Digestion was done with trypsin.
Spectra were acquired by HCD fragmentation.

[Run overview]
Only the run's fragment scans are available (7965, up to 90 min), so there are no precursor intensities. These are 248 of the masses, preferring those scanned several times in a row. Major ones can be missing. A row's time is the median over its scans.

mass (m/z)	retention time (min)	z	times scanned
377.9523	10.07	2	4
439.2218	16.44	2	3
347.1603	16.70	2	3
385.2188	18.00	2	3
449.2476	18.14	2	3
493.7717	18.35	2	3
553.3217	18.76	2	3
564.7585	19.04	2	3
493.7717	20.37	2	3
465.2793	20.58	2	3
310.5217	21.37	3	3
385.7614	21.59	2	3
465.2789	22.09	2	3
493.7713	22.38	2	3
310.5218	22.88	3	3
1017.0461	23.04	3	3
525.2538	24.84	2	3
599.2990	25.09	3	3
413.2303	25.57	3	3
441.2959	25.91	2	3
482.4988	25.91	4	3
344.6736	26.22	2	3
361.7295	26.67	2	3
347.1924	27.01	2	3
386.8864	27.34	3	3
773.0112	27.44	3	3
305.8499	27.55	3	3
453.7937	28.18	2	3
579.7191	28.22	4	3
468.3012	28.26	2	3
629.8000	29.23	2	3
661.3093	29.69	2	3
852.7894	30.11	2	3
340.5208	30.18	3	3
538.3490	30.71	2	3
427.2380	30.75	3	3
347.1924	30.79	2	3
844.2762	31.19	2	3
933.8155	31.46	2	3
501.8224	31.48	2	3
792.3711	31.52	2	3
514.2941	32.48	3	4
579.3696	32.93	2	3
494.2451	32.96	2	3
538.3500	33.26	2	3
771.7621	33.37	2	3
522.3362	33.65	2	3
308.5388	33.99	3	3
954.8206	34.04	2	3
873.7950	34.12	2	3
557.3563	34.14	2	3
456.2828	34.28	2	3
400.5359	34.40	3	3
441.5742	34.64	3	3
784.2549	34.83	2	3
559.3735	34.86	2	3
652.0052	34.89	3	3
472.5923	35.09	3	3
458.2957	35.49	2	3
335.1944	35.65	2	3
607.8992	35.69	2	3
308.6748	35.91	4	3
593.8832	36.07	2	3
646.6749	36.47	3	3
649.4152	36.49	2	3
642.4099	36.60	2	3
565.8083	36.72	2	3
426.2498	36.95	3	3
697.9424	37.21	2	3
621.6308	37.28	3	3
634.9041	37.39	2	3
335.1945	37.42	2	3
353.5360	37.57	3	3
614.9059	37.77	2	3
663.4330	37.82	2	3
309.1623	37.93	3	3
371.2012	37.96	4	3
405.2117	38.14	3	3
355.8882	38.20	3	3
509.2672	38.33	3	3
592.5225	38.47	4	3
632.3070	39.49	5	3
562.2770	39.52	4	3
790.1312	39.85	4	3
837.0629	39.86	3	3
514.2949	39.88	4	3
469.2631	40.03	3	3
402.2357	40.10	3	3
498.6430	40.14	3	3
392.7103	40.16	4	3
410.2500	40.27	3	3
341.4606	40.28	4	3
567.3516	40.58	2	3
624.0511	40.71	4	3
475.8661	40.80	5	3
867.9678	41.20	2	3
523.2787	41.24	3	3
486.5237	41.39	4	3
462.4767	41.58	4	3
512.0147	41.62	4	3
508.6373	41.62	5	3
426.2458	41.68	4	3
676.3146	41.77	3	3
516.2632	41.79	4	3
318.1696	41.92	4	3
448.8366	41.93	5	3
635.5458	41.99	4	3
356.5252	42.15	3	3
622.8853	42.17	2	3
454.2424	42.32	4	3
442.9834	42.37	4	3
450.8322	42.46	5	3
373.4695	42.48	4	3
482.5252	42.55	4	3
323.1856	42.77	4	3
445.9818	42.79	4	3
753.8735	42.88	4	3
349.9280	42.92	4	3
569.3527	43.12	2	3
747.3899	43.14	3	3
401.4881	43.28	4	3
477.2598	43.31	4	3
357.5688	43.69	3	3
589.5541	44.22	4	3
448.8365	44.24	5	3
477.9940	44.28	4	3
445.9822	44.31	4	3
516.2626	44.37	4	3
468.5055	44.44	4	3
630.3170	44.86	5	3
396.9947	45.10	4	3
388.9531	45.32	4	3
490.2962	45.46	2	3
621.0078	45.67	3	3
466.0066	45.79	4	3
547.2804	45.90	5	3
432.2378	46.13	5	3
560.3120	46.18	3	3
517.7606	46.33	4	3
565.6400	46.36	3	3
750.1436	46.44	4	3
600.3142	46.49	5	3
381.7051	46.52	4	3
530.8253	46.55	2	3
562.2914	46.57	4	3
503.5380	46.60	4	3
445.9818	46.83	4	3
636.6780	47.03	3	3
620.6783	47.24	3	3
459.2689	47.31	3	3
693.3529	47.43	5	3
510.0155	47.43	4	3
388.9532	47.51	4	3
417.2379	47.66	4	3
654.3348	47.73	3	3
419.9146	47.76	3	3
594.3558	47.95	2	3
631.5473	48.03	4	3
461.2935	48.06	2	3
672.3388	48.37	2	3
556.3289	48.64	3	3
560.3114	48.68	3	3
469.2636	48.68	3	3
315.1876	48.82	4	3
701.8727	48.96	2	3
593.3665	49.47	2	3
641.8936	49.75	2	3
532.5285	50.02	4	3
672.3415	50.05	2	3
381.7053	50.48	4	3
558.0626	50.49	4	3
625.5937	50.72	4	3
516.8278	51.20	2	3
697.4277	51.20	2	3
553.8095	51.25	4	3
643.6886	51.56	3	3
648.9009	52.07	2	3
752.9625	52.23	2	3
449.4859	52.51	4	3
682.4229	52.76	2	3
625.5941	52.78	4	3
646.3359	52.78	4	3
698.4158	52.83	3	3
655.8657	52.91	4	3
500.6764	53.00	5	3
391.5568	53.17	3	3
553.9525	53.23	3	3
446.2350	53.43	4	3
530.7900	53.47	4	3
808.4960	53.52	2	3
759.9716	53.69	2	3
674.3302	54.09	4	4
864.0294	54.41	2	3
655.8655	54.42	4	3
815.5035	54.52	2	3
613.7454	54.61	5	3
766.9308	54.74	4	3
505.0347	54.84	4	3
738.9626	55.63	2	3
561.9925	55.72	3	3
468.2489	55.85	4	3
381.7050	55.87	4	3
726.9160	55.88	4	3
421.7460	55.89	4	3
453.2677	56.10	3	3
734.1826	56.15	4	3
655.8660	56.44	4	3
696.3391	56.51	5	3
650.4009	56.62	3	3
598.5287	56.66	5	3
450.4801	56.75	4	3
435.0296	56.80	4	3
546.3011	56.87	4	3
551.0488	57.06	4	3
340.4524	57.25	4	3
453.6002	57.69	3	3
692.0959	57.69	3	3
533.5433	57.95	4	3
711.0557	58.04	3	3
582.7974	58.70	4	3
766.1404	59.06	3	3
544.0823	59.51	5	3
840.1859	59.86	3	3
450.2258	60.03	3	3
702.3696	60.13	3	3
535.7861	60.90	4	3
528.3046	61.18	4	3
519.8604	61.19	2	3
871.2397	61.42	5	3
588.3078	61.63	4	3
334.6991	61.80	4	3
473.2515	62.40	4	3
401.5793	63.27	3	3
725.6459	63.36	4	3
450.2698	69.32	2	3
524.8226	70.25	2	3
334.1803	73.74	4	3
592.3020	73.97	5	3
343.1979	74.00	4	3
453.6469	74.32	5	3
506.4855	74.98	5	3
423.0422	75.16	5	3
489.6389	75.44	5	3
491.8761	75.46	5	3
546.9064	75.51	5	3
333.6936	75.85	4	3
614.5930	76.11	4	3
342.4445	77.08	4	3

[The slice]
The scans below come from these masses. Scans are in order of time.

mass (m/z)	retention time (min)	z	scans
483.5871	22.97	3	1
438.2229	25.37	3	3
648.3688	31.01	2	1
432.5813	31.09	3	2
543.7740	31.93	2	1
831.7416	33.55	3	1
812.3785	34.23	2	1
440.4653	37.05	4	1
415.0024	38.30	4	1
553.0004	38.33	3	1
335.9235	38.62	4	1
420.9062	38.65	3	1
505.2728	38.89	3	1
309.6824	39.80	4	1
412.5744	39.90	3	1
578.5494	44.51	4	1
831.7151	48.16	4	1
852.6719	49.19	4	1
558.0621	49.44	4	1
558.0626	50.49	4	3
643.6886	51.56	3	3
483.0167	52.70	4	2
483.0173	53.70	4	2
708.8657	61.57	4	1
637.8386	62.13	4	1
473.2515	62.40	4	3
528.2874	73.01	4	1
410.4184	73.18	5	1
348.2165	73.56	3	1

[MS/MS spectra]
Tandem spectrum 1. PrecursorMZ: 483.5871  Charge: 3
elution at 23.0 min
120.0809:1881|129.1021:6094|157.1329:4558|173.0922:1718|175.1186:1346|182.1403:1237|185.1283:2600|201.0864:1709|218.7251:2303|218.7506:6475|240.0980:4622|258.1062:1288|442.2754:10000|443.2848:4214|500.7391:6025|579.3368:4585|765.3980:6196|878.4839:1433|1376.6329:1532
Likeliest peptide: IAEQEIGEHPLGR
Posterior probability: 0.99
Other candidates: none close
Peak assignments:
mz,ion
157.1329,a2
173.0922,AE-CO internal
175.1186,y1
185.1283,b2
201.0864,AE internal
240.0980,EQ-H2O internal
258.1062,EQ internal
442.2754,y4
579.3368,y5
765.3980,y7
878.4839,y8

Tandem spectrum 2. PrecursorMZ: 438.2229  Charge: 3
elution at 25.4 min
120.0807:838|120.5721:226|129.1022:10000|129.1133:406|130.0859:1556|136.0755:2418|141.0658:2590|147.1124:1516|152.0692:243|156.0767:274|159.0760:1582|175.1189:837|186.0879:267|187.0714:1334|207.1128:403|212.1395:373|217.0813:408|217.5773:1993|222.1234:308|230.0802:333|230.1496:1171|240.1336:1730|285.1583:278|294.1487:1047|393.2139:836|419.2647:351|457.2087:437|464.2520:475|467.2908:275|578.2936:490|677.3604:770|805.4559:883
Likeliest peptide: no reliable match

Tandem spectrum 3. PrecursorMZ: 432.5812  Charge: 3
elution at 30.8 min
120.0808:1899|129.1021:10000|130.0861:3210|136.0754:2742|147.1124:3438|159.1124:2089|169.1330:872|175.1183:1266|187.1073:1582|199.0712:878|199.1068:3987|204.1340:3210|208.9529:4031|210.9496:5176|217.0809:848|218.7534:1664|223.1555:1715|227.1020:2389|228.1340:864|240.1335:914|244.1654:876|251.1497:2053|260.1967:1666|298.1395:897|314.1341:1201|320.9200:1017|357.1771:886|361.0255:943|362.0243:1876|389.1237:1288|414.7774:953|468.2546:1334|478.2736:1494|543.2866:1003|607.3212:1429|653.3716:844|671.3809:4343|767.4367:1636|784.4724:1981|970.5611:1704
Likeliest peptide: VPESVLPRVDGK
Posterior probability: 0.90
Other candidates: none close
Peak assignments:
mz,ion
129.1021,y1-H2O
130.0861,y1-NH3
147.1124,y1
169.1330,a2
187.1073,y2-NH3
204.1340,y2
314.1341,PES internal
468.2546,PRVD internal
653.3716,y6-H2O
671.3809,y6
767.4367,y7-NH3
784.4724,y7
970.5611,y9

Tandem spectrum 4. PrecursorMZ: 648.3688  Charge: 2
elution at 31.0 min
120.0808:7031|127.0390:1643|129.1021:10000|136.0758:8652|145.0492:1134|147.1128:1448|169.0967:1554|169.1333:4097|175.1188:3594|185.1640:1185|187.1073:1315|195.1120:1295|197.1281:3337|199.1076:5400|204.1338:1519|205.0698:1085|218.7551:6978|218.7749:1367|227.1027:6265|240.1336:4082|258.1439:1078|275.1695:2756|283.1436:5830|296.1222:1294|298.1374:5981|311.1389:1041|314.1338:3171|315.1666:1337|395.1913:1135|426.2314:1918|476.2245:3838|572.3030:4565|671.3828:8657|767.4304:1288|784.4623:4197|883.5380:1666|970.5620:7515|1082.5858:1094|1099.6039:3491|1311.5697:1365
The same neutral mass as scan 3, at another charge and at about the same time. Recurring here: that scan's y1, y2, y6, y7 and y9.
Likeliest peptide: VPESVLPRVDGK
Posterior probability: 0.99
Other candidates: none close
Peak assignments:
mz,ion
129.1021,y1-H2O
147.1128,y1
169.1333,a2
187.1073,y2-NH3
197.1281,b2
204.1338,y2
296.1222,PES-H2O internal
314.1338,PES internal
395.1913,b4-H2O
671.3828,y6
767.4304,y7-NH3
784.4623,y7
883.5380,y8
970.5620,y9
1082.5858,y10-NH3
1099.6039,y10

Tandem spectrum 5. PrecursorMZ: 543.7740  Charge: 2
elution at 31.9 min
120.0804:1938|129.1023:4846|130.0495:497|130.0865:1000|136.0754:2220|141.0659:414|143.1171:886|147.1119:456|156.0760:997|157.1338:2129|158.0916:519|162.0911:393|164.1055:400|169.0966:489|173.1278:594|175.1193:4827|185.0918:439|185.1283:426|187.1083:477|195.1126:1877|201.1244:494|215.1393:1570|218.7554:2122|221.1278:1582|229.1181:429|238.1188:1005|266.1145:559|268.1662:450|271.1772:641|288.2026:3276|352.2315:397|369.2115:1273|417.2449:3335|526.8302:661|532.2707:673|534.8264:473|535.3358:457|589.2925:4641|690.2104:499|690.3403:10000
Likeliest peptide: (-17.03)-QTAITGDELR
Posterior probability: 0.95
Other candidates: none close
Peak assignments:
mz,ion
157.1338,AI-CO internal
158.0916,y1-NH3
175.1193,y1
185.0918,a2
185.1283,AI internal
215.1393,IT internal
266.1145,b3-H2O
271.1772,y2-NH3
288.2026,y2
417.2449,y3
532.2707,y4
589.2925,y5
690.3403,y6

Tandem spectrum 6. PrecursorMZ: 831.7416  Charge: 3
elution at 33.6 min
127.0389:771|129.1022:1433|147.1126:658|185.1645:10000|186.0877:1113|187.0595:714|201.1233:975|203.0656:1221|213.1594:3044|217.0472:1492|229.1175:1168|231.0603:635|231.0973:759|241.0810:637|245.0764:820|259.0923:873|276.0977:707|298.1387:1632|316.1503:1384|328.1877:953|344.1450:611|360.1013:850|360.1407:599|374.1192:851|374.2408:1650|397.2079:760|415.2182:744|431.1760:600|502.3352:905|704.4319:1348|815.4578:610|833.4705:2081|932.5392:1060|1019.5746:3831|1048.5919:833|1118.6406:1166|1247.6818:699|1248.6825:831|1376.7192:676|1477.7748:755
Likeliest peptide: VIDSLDDEETEEVSVETTKAGVK
Posterior probability: 0.99
Other candidates: none close
Peak assignments:
mz,ion
129.1022,y1-H2O
147.1126,y1
185.1645,a2
201.1233,SL internal
203.0656,DS internal
213.1594,b2
229.1175,ID internal
231.0603,DD internal
231.0973,ET internal
241.0810,EE-H2O internal
245.0764,DE internal
259.0923,EE internal
298.1387,IDS-H2O internal
316.1503,IDS internal
328.1877,b3
344.1450,LDD internal
360.1013,DDE internal
360.1407,EET internal
374.1192,DEE internal
374.2408,y4
397.2079,b4-H2O
415.2182,b4
431.1760,DSLD internal
502.3352,y5
704.4319,y7
815.4578,y8-H2O
833.4705,y8
932.5392,y9
1019.5746,y10
1118.6406,y11
1247.6818,y12
1248.6825,y12 13C
1376.7192,y13
1477.7748,y14

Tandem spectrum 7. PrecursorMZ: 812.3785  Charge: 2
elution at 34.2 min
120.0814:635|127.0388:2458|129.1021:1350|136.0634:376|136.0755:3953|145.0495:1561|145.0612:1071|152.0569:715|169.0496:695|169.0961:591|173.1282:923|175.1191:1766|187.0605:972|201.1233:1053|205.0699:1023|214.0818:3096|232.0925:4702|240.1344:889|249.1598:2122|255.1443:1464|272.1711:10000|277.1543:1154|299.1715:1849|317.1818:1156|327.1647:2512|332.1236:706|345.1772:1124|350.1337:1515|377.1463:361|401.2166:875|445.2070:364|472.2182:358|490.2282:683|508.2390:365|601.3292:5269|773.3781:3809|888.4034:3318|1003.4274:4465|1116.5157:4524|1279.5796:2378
Likeliest peptide: SGSLYLDDGDSIEPR
Posterior probability: 0.99
Other candidates: none close
Peak assignments:
mz,ion
136.0755,immonium Y
145.0612,b2
173.1282,SL-CO internal
175.1191,y1
201.1233,SL internal
214.0818,b3-H2O
232.0925,b3
249.1598,LY-CO internal
255.1443,y2-NH3
272.1711,y2
277.1543,LY internal
317.1818,a4
327.1647,b4-H2O
345.1772,b4
401.2166,y3
490.2282,b5-H2O
508.2390,b5
601.3292,y5
773.3781,y7
888.4034,y8
1003.4274,y9
1116.5157,y10
1279.5796,y11

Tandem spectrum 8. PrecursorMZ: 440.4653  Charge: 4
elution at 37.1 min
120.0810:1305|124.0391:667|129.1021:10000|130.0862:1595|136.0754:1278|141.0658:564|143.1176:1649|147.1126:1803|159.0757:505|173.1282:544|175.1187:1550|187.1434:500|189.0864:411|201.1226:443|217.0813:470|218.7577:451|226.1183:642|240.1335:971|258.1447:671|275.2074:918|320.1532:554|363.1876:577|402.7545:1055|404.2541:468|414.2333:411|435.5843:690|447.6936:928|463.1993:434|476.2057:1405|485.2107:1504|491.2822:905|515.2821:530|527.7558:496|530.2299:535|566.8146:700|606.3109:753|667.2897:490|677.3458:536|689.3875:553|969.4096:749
Likeliest peptide: (-17.03)-QFDRHSGTGIADSEKK
Posterior probability: 0.99
Other candidates: none close
Peak assignments:
mz,ion
120.0810,immonium F
129.1021,y1-H2O
130.0862,y1-NH3
147.1126,y1
275.2074,y2
404.2541,y3
447.6936,b8-H2O²⁺
476.2057,b9-H2O²⁺
485.2107,b9²⁺
491.2822,y4
530.2299,b4
606.3109,y5
667.2897,b5
677.3458,y6
969.4096,b9

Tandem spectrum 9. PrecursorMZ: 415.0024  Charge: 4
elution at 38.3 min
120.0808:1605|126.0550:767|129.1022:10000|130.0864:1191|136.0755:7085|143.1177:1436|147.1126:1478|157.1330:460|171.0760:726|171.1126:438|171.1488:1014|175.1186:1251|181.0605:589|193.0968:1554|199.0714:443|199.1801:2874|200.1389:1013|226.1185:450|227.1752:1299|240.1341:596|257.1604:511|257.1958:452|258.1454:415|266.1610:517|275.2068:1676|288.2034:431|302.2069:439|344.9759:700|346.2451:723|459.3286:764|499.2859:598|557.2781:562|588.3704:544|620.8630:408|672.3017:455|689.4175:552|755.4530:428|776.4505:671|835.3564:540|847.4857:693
Likeliest peptide: VVKEQLIASTELAKK
Posterior probability: 0.99
Other candidates: none close
Peak assignments:
mz,ion
129.1022,y1-H2O
130.0864,y1-NH3
147.1126,y1
171.1488,a2
257.1958,y2-H2O
275.2068,y2
346.2451,y3
459.3286,y4
588.3704,y5
689.4175,y6
776.4505,y7
847.4857,y8

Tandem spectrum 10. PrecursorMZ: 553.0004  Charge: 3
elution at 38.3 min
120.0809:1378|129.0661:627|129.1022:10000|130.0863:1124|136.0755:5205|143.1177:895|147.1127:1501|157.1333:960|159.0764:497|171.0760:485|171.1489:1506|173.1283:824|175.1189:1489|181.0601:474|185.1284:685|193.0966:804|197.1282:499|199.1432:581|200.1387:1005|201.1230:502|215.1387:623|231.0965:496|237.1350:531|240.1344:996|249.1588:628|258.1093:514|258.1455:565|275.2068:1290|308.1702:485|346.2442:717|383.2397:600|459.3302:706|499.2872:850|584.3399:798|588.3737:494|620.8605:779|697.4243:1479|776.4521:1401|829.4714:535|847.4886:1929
The same neutral mass as scan 9, at another charge and at about the same time. Recurring here: scan 9's y1, y2, y3, y4, y5, y7 and y8.
Likeliest peptide: VVKEQLIASTELAKK
Posterior probability: 0.99
Other candidates: none close
Peak assignments:
mz,ion
129.1022,y1-H2O
130.0863,y1-NH3
147.1127,y1
171.1489,a2
199.1432,b2
275.2068,y2
346.2442,y3
459.3302,y4
499.2872,KEQL internal
584.3399,b5
588.3737,y5
697.4243,b6
776.4521,y7
829.4714,y8-H2O
847.4886,y8

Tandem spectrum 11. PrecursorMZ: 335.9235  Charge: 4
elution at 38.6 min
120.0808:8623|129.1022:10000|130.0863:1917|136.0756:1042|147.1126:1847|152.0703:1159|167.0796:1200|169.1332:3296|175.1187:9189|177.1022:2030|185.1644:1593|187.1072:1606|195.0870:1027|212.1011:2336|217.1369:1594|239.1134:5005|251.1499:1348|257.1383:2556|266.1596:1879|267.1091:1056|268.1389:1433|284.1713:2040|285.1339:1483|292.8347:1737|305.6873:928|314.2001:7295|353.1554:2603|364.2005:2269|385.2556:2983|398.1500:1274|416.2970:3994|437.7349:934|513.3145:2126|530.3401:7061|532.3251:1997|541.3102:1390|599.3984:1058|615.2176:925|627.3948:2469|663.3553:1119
Likeliest peptide: no confident match

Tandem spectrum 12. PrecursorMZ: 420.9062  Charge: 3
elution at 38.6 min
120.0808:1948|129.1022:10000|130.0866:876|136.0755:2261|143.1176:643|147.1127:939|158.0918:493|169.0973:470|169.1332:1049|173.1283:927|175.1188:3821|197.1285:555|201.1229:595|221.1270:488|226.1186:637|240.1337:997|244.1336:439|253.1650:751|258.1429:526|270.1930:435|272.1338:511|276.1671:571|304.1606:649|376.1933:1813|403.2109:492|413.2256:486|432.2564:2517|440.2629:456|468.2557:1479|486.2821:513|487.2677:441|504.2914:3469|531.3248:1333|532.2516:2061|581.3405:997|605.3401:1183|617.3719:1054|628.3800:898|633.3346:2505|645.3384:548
Likeliest peptide: LRFSEPVKER
Posterior probability: 0.99
Other candidates: none close
Peak assignments:
mz,ion
120.0808,immonium F
158.0918,y1-NH3
175.1188,y1
244.1336,b4-NH3²⁺
253.1650,b2-NH3
270.1930,b2
304.1606,y2
432.2564,y3
486.2821,b4-H2O
487.2677,b4-NH3
504.2914,b4
531.3248,y4
605.3401,a5
628.3800,y5
633.3346,b5

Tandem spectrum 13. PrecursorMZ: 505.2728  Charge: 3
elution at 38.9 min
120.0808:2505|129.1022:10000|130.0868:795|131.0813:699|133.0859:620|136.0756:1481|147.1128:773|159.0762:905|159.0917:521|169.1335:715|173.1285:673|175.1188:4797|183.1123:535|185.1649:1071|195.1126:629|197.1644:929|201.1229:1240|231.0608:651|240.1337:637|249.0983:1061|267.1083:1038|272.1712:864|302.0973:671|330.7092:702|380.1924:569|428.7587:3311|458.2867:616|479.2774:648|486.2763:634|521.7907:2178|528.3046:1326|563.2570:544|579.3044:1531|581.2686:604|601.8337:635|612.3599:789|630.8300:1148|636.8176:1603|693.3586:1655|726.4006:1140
Likeliest peptide: KLDDADLNGQRIR
Posterior probability: 0.99
Other candidates: none close
Peak assignments:
mz,ion
175.1188,y1
302.0973,DDA internal
428.7587,y7²⁺
486.2763,y8²⁺
521.7907,y9²⁺
579.3044,y10²⁺
612.3599,y5-NH3
636.8176,y11²⁺
693.3586,y12²⁺
726.4006,y6-NH3

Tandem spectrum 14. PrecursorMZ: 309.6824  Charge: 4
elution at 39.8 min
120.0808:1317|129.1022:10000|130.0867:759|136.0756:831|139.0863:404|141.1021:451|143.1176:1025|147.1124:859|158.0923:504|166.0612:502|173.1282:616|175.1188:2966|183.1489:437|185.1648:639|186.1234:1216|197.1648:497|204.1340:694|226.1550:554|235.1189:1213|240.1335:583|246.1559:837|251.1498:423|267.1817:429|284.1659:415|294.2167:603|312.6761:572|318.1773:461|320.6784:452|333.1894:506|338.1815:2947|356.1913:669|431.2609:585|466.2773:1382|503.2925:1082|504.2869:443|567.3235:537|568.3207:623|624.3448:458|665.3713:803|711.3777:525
Likeliest peptide: PKVSISGTKYR
Posterior probability: 0.99
Other candidates: none close
Peak assignments:
mz,ion
136.0756,immonium Y
158.0923,y1-NH3
175.1188,y1
226.1550,b2
284.1659,y4²⁺
312.6761,y5²⁺
338.1815,y2
356.1913,y6²⁺
466.2773,y3
567.3235,y4
624.3448,y5
711.3777,y6

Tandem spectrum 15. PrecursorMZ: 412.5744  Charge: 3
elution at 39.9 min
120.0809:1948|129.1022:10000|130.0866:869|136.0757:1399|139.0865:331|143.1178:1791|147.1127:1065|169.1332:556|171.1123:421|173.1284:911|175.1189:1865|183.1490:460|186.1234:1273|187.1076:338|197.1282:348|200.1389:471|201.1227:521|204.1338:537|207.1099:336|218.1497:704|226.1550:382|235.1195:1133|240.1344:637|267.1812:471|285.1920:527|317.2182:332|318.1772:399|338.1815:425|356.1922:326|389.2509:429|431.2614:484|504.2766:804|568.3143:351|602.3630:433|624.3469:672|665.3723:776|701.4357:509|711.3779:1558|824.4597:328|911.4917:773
Same neutral mass as scan 14, in a different charge state and at about the same time. The peaks in common include that scan's b2, y1, y2, y5, y6 and y6²⁺.
Likeliest peptide: PKVSISGTKYR
Posterior probability: 0.99
Other candidates: none close
Peak assignments:
mz,ion
136.0757,immonium Y
175.1189,y1
226.1550,b2
338.1815,y2
356.1922,y6²⁺
624.3469,y5
711.3779,y6
824.4597,y7
911.4917,y8

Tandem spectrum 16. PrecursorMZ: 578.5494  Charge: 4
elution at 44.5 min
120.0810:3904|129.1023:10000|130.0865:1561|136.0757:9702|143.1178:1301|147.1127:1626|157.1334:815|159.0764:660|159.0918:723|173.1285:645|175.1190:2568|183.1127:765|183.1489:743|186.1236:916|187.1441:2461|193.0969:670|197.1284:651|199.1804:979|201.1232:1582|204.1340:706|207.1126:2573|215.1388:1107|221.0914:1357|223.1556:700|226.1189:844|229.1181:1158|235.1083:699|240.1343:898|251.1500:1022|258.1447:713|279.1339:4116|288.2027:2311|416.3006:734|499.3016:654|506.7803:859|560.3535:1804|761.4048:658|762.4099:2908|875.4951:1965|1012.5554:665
Likeliest peptide: YGLSGSHQTSPIAHLSDGLKSR
Posterior probability: 0.90
Other candidates: none close
Peak assignments:
mz,ion
136.0757,immonium Y
175.1190,y1
193.0969,a2
221.0914,b2
240.1343,GLS-H2O internal
258.1447,GLS internal
506.7803,y9²⁺
560.3535,y5
762.4099,y7
875.4951,y8
1012.5554,y9

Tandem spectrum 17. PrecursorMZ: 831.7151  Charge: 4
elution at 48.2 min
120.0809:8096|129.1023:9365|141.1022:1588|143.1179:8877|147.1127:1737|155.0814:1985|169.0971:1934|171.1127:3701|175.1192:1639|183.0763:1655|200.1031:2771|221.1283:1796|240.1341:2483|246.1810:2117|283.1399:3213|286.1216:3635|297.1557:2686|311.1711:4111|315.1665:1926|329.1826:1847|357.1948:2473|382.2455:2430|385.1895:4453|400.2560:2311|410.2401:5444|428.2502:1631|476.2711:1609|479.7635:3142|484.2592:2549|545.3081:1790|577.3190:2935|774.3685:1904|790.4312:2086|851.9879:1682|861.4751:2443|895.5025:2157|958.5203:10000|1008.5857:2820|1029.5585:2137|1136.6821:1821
Likeliest peptide: GIGTVPVGRVETGVIKPGMVVTFAPANVTTEVK
Posterior probability: 0.90
Other candidates: none close
Peak assignments:
mz,ion
120.0809,immonium F
129.1023,y1-H2O
141.1022,AP-CO internal
143.1179,a2
147.1127,y1
155.0814,PG internal
169.0971,AP internal
171.1127,b2
240.1341,APA internal
246.1810,y2
283.1399,PAN internal
286.1216,PGM internal
297.1557,NVT-H2O internal
311.1711,b4-H2O
315.1665,NVT internal
329.1826,b4
385.1895,PGMV internal
400.2560,a5
410.2401,b5-H2O
428.2502,b5
476.2711,y4
479.7635,y9²⁺
484.2592,PGMVV internal
577.3190,y5
790.4312,y7
861.4751,y8
958.5203,y9
1029.5585,y10

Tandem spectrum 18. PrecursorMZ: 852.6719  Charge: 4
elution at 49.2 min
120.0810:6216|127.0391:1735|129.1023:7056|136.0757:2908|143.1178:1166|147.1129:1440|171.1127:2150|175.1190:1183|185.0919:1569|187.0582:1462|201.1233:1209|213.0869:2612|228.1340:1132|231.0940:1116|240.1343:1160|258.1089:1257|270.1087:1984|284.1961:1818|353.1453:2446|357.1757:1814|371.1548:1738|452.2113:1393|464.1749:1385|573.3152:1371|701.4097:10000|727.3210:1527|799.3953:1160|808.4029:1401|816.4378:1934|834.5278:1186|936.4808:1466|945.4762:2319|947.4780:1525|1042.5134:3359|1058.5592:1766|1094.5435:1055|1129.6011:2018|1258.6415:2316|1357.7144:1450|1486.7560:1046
Likeliest peptide: LGLADKYEGFTEPDGTVQEVEALEDGPRPFK
Posterior probability: 0.99
Other candidates: none close
Peak assignments:
mz,ion
120.0810,immonium F
129.1023,y1-H2O
136.0757,immonium Y
143.1178,a2
147.1129,y1
171.1127,b2
185.0919,PD-CO internal
201.1233,TV internal
213.0869,PD internal
228.1340,VQ internal
258.1089,QE internal
270.1087,PDG internal
284.1961,b3
357.1757,VQE internal
371.1548,PDGT internal
701.4097,y6
816.4378,y7
936.4808,y17²⁺
945.4762,y8
947.4780,b9
1042.5134,y19²⁺
1058.5592,y9
1094.5435,b10
1129.6011,y10
1258.6415,y11
1357.7144,y12
1486.7560,y13

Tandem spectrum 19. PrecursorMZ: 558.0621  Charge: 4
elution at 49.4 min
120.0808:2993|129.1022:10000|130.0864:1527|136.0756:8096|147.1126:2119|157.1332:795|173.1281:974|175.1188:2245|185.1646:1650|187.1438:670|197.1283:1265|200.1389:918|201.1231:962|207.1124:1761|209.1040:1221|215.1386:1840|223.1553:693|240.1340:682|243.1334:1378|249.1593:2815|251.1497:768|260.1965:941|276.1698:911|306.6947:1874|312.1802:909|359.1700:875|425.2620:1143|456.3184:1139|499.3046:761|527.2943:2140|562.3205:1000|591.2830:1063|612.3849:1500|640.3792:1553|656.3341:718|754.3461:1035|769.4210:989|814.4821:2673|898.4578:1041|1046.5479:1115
Likeliest peptide: LAREGIEELEFKPFNPVIK
Posterior probability: 0.90
Other candidates: none close
Peak assignments:
mz,ion
120.0808,immonium F
129.1022,y1-H2O
130.0864,y1-NH3
147.1126,y1
157.1332,a2
260.1965,y2
312.1802,b6-NH3²⁺
359.1700,PFN internal
456.3184,y4
527.2943,b5
612.3849,a6
640.3792,b6
769.4210,b7
814.4821,y7
898.4578,b8

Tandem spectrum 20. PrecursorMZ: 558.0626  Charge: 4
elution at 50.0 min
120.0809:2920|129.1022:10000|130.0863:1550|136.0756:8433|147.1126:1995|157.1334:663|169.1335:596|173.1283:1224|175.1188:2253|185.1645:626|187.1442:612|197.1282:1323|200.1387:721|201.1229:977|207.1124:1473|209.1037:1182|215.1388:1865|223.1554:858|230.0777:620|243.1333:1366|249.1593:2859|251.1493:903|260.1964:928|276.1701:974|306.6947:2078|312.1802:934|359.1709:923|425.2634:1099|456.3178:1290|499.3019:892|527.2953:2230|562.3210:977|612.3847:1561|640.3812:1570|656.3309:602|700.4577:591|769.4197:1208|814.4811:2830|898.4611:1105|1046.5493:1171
The same precursor as scan 19. Shared peaks include that scan's b5, b6, b7, b8, y1, y2, y4 and y7.
Likeliest peptide: LAREGIEELEFKPFNPVIK
Posterior probability: 0.90
Other candidates: none close
Peak assignments:
mz,ion
120.0809,immonium F
129.1022,y1-H2O
130.0863,y1-NH3
147.1126,y1
157.1334,a2
260.1964,y2
312.1802,b6-NH3²⁺
359.1709,PFN internal
456.3178,y4
499.3019,a5
527.2953,b5
612.3847,a6
640.3812,b6
769.4197,b7
814.4811,y7
898.4611,b8

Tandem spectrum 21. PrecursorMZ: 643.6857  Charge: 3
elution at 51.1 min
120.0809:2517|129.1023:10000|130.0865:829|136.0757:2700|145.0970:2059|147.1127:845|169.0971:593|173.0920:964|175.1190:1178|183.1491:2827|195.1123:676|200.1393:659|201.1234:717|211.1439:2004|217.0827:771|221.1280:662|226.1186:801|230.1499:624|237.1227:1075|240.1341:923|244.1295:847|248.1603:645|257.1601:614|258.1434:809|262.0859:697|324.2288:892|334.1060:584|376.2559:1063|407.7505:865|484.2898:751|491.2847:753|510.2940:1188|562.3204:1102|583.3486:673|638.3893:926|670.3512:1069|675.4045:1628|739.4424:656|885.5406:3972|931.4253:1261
Likeliest peptide: KQGGLGEM(+15.99)NIPILADKTK
Posterior probability: 0.99
Other candidates: none close
Peak assignments:
mz,ion
120.0809,b2-H2O²⁺
129.1023,y1-H2O
130.0865,y1-NH3
147.1127,y1
230.1499,y2-H2O
240.1341,b2-NH3
248.1603,y2
257.1601,b2
324.2288,IPI internal
334.1060,GEM(+15.99) internal
376.2559,y3
484.2898,b5
491.2847,y4
510.2940,PILAD internal
562.3204,y5
638.3893,PILADK internal
670.3512,b7
675.4045,y6
885.5406,y8
931.4253,b9

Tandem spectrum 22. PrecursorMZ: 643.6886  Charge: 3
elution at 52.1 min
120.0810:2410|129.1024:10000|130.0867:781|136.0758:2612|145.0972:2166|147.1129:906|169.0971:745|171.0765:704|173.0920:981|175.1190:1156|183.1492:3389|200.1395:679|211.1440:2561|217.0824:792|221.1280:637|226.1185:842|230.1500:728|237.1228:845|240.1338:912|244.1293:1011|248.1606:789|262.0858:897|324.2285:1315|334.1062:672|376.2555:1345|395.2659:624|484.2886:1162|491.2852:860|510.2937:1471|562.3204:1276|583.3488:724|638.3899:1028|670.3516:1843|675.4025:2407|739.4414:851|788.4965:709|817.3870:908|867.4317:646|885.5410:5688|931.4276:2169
Same precursor as scan 21. The peaks in common include scan 21's b9, y1, y2, y3, y4, y5, y6 and y8.
Likeliest peptide: KQGGLGEM(+15.99)NIPILADKTK
Posterior probability: 0.99
Other candidates: none close
Peak assignments:
mz,ion
120.0810,b2-H2O²⁺
129.1024,y1-H2O
130.0867,y1-NH3
147.1129,y1
230.1500,y2-H2O
240.1338,b2-NH3
248.1606,y2
324.2285,IPI internal
334.1062,GEM(+15.99) internal
376.2555,y3
395.2659,PILA internal
484.2886,b5
491.2852,y4
510.2937,PILAD internal
562.3204,y5
638.3899,PILADK internal
670.3516,b7
675.4025,y6
817.3870,b8
867.4317,b9-CH4SO
885.5410,y8
931.4276,b9

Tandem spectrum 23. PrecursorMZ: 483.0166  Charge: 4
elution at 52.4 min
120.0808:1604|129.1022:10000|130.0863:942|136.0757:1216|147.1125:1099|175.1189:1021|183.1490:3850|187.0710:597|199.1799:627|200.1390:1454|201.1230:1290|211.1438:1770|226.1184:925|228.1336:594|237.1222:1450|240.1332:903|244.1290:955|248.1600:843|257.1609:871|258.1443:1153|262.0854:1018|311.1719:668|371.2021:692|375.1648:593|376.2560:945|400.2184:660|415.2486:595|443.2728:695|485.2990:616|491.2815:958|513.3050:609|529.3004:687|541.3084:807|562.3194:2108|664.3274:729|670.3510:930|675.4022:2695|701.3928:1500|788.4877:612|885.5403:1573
The same neutral mass as scan 21, in a different charge state. The peaks in common include scan 21's b7, y1, y2, y3, y4, y5, y6 and y8.
Likeliest peptide: KQGGLGEM(+15.99)NIPILADKTK
Posterior probability: 0.99
Other candidates: none close
Peak assignments:
mz,ion
120.0808,b2-H2O²⁺
129.1022,y1-H2O
130.0863,y1-NH3
147.1125,y1
228.1336,GGL internal
240.1332,b2-NH3
248.1600,y2
257.1609,b2
371.2021,b4
376.2560,y3
443.2728,y8²⁺
491.2815,y4
541.3084,b6
562.3194,y5
670.3510,b7
675.4022,y6
788.4877,y7
885.5403,y8

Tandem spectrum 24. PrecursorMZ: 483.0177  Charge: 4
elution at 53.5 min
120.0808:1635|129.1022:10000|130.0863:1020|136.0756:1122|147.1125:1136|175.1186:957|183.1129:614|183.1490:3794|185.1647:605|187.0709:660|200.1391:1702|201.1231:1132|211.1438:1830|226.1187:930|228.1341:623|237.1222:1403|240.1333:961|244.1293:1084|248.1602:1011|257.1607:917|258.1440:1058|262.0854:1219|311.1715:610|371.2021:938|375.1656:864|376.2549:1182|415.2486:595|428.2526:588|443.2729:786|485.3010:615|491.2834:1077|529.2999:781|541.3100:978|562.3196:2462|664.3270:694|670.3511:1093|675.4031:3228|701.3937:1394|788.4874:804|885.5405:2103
Same neutral mass as scan 22, in a different charge state. Shared peaks include that scan's b7, y1, y2, y3, y4, y5, y6 and y8.
Likeliest peptide: KQGGLGEM(+15.99)NIPILADKTK
Posterior probability: 0.99
Other candidates: none close
Peak assignments:
mz,ion
120.0808,b2-H2O²⁺
129.1022,y1-H2O
130.0863,y1-NH3
147.1125,y1
228.1341,GGL internal
240.1333,b2-NH3
248.1602,y2
257.1607,b2
371.2021,b4
376.2549,y3
428.2526,LADK internal
443.2729,y8²⁺
491.2834,y4
541.3100,b6
562.3196,y5
670.3511,b7
675.4031,y6
788.4874,y7
885.5405,y8

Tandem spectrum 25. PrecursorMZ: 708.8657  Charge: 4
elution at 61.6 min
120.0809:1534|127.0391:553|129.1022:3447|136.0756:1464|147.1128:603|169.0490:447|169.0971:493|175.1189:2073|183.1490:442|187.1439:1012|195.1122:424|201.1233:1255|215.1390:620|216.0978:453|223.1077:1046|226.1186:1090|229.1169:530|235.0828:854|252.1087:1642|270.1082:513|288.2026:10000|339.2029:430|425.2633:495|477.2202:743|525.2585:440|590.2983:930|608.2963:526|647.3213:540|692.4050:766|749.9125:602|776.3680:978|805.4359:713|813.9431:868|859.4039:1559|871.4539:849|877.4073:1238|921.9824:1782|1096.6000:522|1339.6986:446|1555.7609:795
Likeliest peptide: NHPQIGETITDQDEEILRQLVDIR
Posterior probability: 0.99
Other candidates: none close
Peak assignments:
mz,ion
175.1189,y1
187.1439,TI-CO internal
201.1233,DI-CO internal
215.1390,TI internal
226.1186,PQ internal
229.1169,DI internal
235.0828,b2-NH3
252.1087,b2
288.2026,y2
339.2029,PQI internal
477.2202,b4
590.2983,b5
647.3213,b6
692.4050,y11²⁺
749.9125,y12²⁺
776.3680,b7
805.4359,y13-NH3²⁺
813.9431,y13²⁺
859.4039,b8-H2O
871.4539,y14²⁺
877.4073,b8
921.9824,y15²⁺

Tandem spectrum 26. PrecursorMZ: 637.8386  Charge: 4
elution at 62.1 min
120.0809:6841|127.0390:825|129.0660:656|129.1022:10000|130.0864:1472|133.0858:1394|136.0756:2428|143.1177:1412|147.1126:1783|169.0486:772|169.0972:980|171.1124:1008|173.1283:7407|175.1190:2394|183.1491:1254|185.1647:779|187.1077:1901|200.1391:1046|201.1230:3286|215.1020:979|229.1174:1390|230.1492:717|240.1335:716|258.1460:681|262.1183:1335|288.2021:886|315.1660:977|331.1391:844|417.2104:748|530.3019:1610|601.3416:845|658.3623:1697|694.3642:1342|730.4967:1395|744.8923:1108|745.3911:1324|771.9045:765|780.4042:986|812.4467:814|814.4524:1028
Likeliest peptide: SLFNSLIDVATNGEQNDVRVTKK
Posterior probability: 0.90
Other candidates: none close
Peak assignments:
mz,ion
120.0809,immonium F
129.1022,y1-H2O
130.0864,y1-NH3
147.1126,y1
173.1283,a2
201.1230,b2
315.1660,NSL internal
694.3642,y12²⁺
730.4967,y6
744.8923,y13²⁺
745.3911,y13²⁺ 13C
771.9045,y14-NH3²⁺
780.4042,y14²⁺

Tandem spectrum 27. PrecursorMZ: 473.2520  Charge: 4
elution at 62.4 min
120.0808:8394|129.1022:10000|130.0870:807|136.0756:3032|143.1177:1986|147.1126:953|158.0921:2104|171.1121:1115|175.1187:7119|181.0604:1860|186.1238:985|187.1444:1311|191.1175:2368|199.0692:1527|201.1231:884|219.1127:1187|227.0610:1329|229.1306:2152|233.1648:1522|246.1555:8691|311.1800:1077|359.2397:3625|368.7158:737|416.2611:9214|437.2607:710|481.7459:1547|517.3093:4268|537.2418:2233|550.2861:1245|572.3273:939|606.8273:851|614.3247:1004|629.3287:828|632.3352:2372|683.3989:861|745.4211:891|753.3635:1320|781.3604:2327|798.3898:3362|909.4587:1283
Likeliest peptide: EDGPRPFKAFLDTGLAR
Posterior probability: 0.90
Other candidates: none close
Peak assignments:
mz,ion
120.0808,immonium F
143.1177,GL-CO internal
158.0921,y1-NH3
171.1121,GL internal
175.1187,y1
191.1175,AF-CO internal
219.1127,AF internal
229.1306,y2-NH3
246.1555,y2
311.1800,GPR internal
359.2397,y3
416.2611,y4
517.3093,y5
537.2418,b5-H2O
614.3247,y6-H2O
632.3352,y6
745.4211,y7
781.3604,b7-H2O
909.4587,b8-H2O

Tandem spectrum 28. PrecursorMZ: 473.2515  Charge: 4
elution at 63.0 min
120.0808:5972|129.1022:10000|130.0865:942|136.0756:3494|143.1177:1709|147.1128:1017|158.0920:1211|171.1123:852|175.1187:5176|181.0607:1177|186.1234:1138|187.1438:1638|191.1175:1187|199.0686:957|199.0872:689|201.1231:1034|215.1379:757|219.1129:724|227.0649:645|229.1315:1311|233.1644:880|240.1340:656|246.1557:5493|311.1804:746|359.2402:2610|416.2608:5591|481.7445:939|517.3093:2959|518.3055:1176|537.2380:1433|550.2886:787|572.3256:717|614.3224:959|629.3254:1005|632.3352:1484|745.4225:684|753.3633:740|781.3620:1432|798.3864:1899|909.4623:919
The same precursor as scan 27. Shared peaks include that scan's y1, y2, y3, y4, y5, y6 and y7.
Likeliest peptide: EDGPRPFKAFLDTGLAR
Posterior probability: 0.90
Other candidates: none close
Peak assignments:
mz,ion
120.0808,immonium F
143.1177,GL-CO internal
158.0920,y1-NH3
171.1123,GL internal
175.1187,y1
191.1175,AF-CO internal
219.1129,AF internal
227.0649,b2-H2O
229.1315,y2-NH3
246.1557,y2
311.1804,GPR internal
359.2402,y3
416.2608,y4
517.3093,y5
537.2380,b5-H2O
614.3224,y6-H2O
632.3352,y6
745.4225,y7
781.3620,b7-H2O
909.4623,b8-H2O

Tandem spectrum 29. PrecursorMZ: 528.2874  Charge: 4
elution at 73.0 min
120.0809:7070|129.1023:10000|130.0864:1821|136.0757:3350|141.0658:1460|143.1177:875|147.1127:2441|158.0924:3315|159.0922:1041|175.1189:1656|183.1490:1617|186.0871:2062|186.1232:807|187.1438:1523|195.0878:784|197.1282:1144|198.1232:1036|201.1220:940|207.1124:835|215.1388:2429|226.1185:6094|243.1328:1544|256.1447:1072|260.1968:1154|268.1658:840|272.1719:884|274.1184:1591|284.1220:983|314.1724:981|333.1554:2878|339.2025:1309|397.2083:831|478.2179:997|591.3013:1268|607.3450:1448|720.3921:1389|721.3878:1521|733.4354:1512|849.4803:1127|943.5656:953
Likeliest peptide: NAFPQLPWGHIKNPSYIK
Posterior probability: 0.90
Other candidates: none close
Peak assignments:
mz,ion
120.0809,immonium F
129.1023,y1-H2O
130.0864,y1-NH3
136.0757,immonium Y
147.1127,y1
158.0924,a2
159.0922,immonium W
186.0871,b2
260.1968,y2
333.1554,b3
339.2025,PQL internal
478.2179,PWGH internal
591.3013,PWGHI internal
607.3450,y5
720.3921,y12²⁺
721.3878,y6
849.4803,y7

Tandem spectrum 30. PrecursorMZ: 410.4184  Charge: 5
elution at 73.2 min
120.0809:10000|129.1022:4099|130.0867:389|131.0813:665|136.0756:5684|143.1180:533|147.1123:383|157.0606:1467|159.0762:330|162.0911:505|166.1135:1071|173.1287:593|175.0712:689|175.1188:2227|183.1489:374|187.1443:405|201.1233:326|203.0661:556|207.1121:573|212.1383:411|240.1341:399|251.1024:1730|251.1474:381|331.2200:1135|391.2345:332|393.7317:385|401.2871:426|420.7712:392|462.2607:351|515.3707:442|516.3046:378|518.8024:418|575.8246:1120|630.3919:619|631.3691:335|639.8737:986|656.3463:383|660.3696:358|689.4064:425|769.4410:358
Likeliest peptide: FSDYGTVKNLHLNLDRR
Posterior probability: 0.99
Other candidates: none close
Peak assignments:
mz,ion
120.0809,immonium F
131.0813,GT-CO internal
136.0756,immonium Y
159.0762,GT internal
166.1135,y2²⁺
173.1287,TV-CO internal
175.0712,SD-CO internal
175.1188,y1
201.1233,TV internal
203.0661,SD internal
207.1121,a2
251.1474,LH internal
331.2200,y2
393.7317,y6²⁺
462.2607,y7²⁺
518.8024,y8²⁺
575.8246,y9²⁺
639.8737,y10²⁺
656.3463,y5-NH3
689.4064,y11²⁺

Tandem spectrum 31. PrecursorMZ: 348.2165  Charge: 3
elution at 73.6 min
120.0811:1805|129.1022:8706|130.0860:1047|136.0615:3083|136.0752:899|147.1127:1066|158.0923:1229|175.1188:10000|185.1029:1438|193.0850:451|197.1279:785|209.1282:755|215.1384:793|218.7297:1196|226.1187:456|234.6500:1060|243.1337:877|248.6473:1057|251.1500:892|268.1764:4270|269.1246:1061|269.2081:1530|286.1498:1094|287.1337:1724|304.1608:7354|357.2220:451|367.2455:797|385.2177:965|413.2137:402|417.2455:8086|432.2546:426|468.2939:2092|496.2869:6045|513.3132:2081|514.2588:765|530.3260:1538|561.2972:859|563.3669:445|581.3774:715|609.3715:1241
Likeliest peptide: KRVEIIER
Posterior probability: 0.99
Other candidates: none close
Peak assignments:
mz,ion
158.0923,y1-NH3
175.1188,y1
209.1282,y3²⁺
215.1384,EI-CO internal
243.1337,EI internal
248.6473,b4-NH3²⁺
268.1764,b2-NH3
286.1498,y2-H2O
287.1337,y2-NH3
304.1608,y2
367.2455,b3-NH3
385.2177,RVE internal
417.2455,y3
496.2869,b4-NH3
513.3132,b4
530.3260,y4
609.3715,b5-NH3

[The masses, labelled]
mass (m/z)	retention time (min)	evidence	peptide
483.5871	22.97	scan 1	IAEQEIGEHPLGR
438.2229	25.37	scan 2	unknown
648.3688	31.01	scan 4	VPESVLPRVDGK
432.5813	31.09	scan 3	VPESVLPRVDGK
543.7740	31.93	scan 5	(-17.03)-QTAITGDELR
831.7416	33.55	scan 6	VIDSLDDEETEEVSVETTKAGVK
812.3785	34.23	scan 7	SGSLYLDDGDSIEPR
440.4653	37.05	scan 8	(-17.03)-QFDRHSGTGIADSEKK
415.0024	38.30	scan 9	VVKEQLIASTELAKK
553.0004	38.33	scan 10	VVKEQLIASTELAKK
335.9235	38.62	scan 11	unknown
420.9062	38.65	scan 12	LRFSEPVKER
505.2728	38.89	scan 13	KLDDADLNGQRIR
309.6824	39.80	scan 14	PKVSISGTKYR
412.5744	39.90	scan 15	PKVSISGTKYR
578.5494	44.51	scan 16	YGLSGSHQTSPIAHLSDGLKSR
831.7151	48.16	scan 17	GIGTVPVGRVETGVIKPGMVVTFAPANVTTEVK
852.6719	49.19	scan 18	LGLADKYEGFTEPDGTVQEVEALEDGPRPFK
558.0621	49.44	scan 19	LAREGIEELEFKPFNPVIK
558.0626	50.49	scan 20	LAREGIEELEFKPFNPVIK
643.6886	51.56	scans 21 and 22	KQGGLGEM(+15.99)NIPILADKTK
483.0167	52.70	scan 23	KQGGLGEM(+15.99)NIPILADKTK
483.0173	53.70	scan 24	KQGGLGEM(+15.99)NIPILADKTK
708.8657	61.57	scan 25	NHPQIGETITDQDEEILRQLVDIR
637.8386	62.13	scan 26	SLFNSLIDVATNGEQNDVRVTKK
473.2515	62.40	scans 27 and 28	EDGPRPFKAFLDTGLAR
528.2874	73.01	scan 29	NAFPQLPWGHIKNPSYIK
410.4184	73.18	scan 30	FSDYGTVKNLHLNLDRR
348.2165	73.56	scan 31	KRVEIIER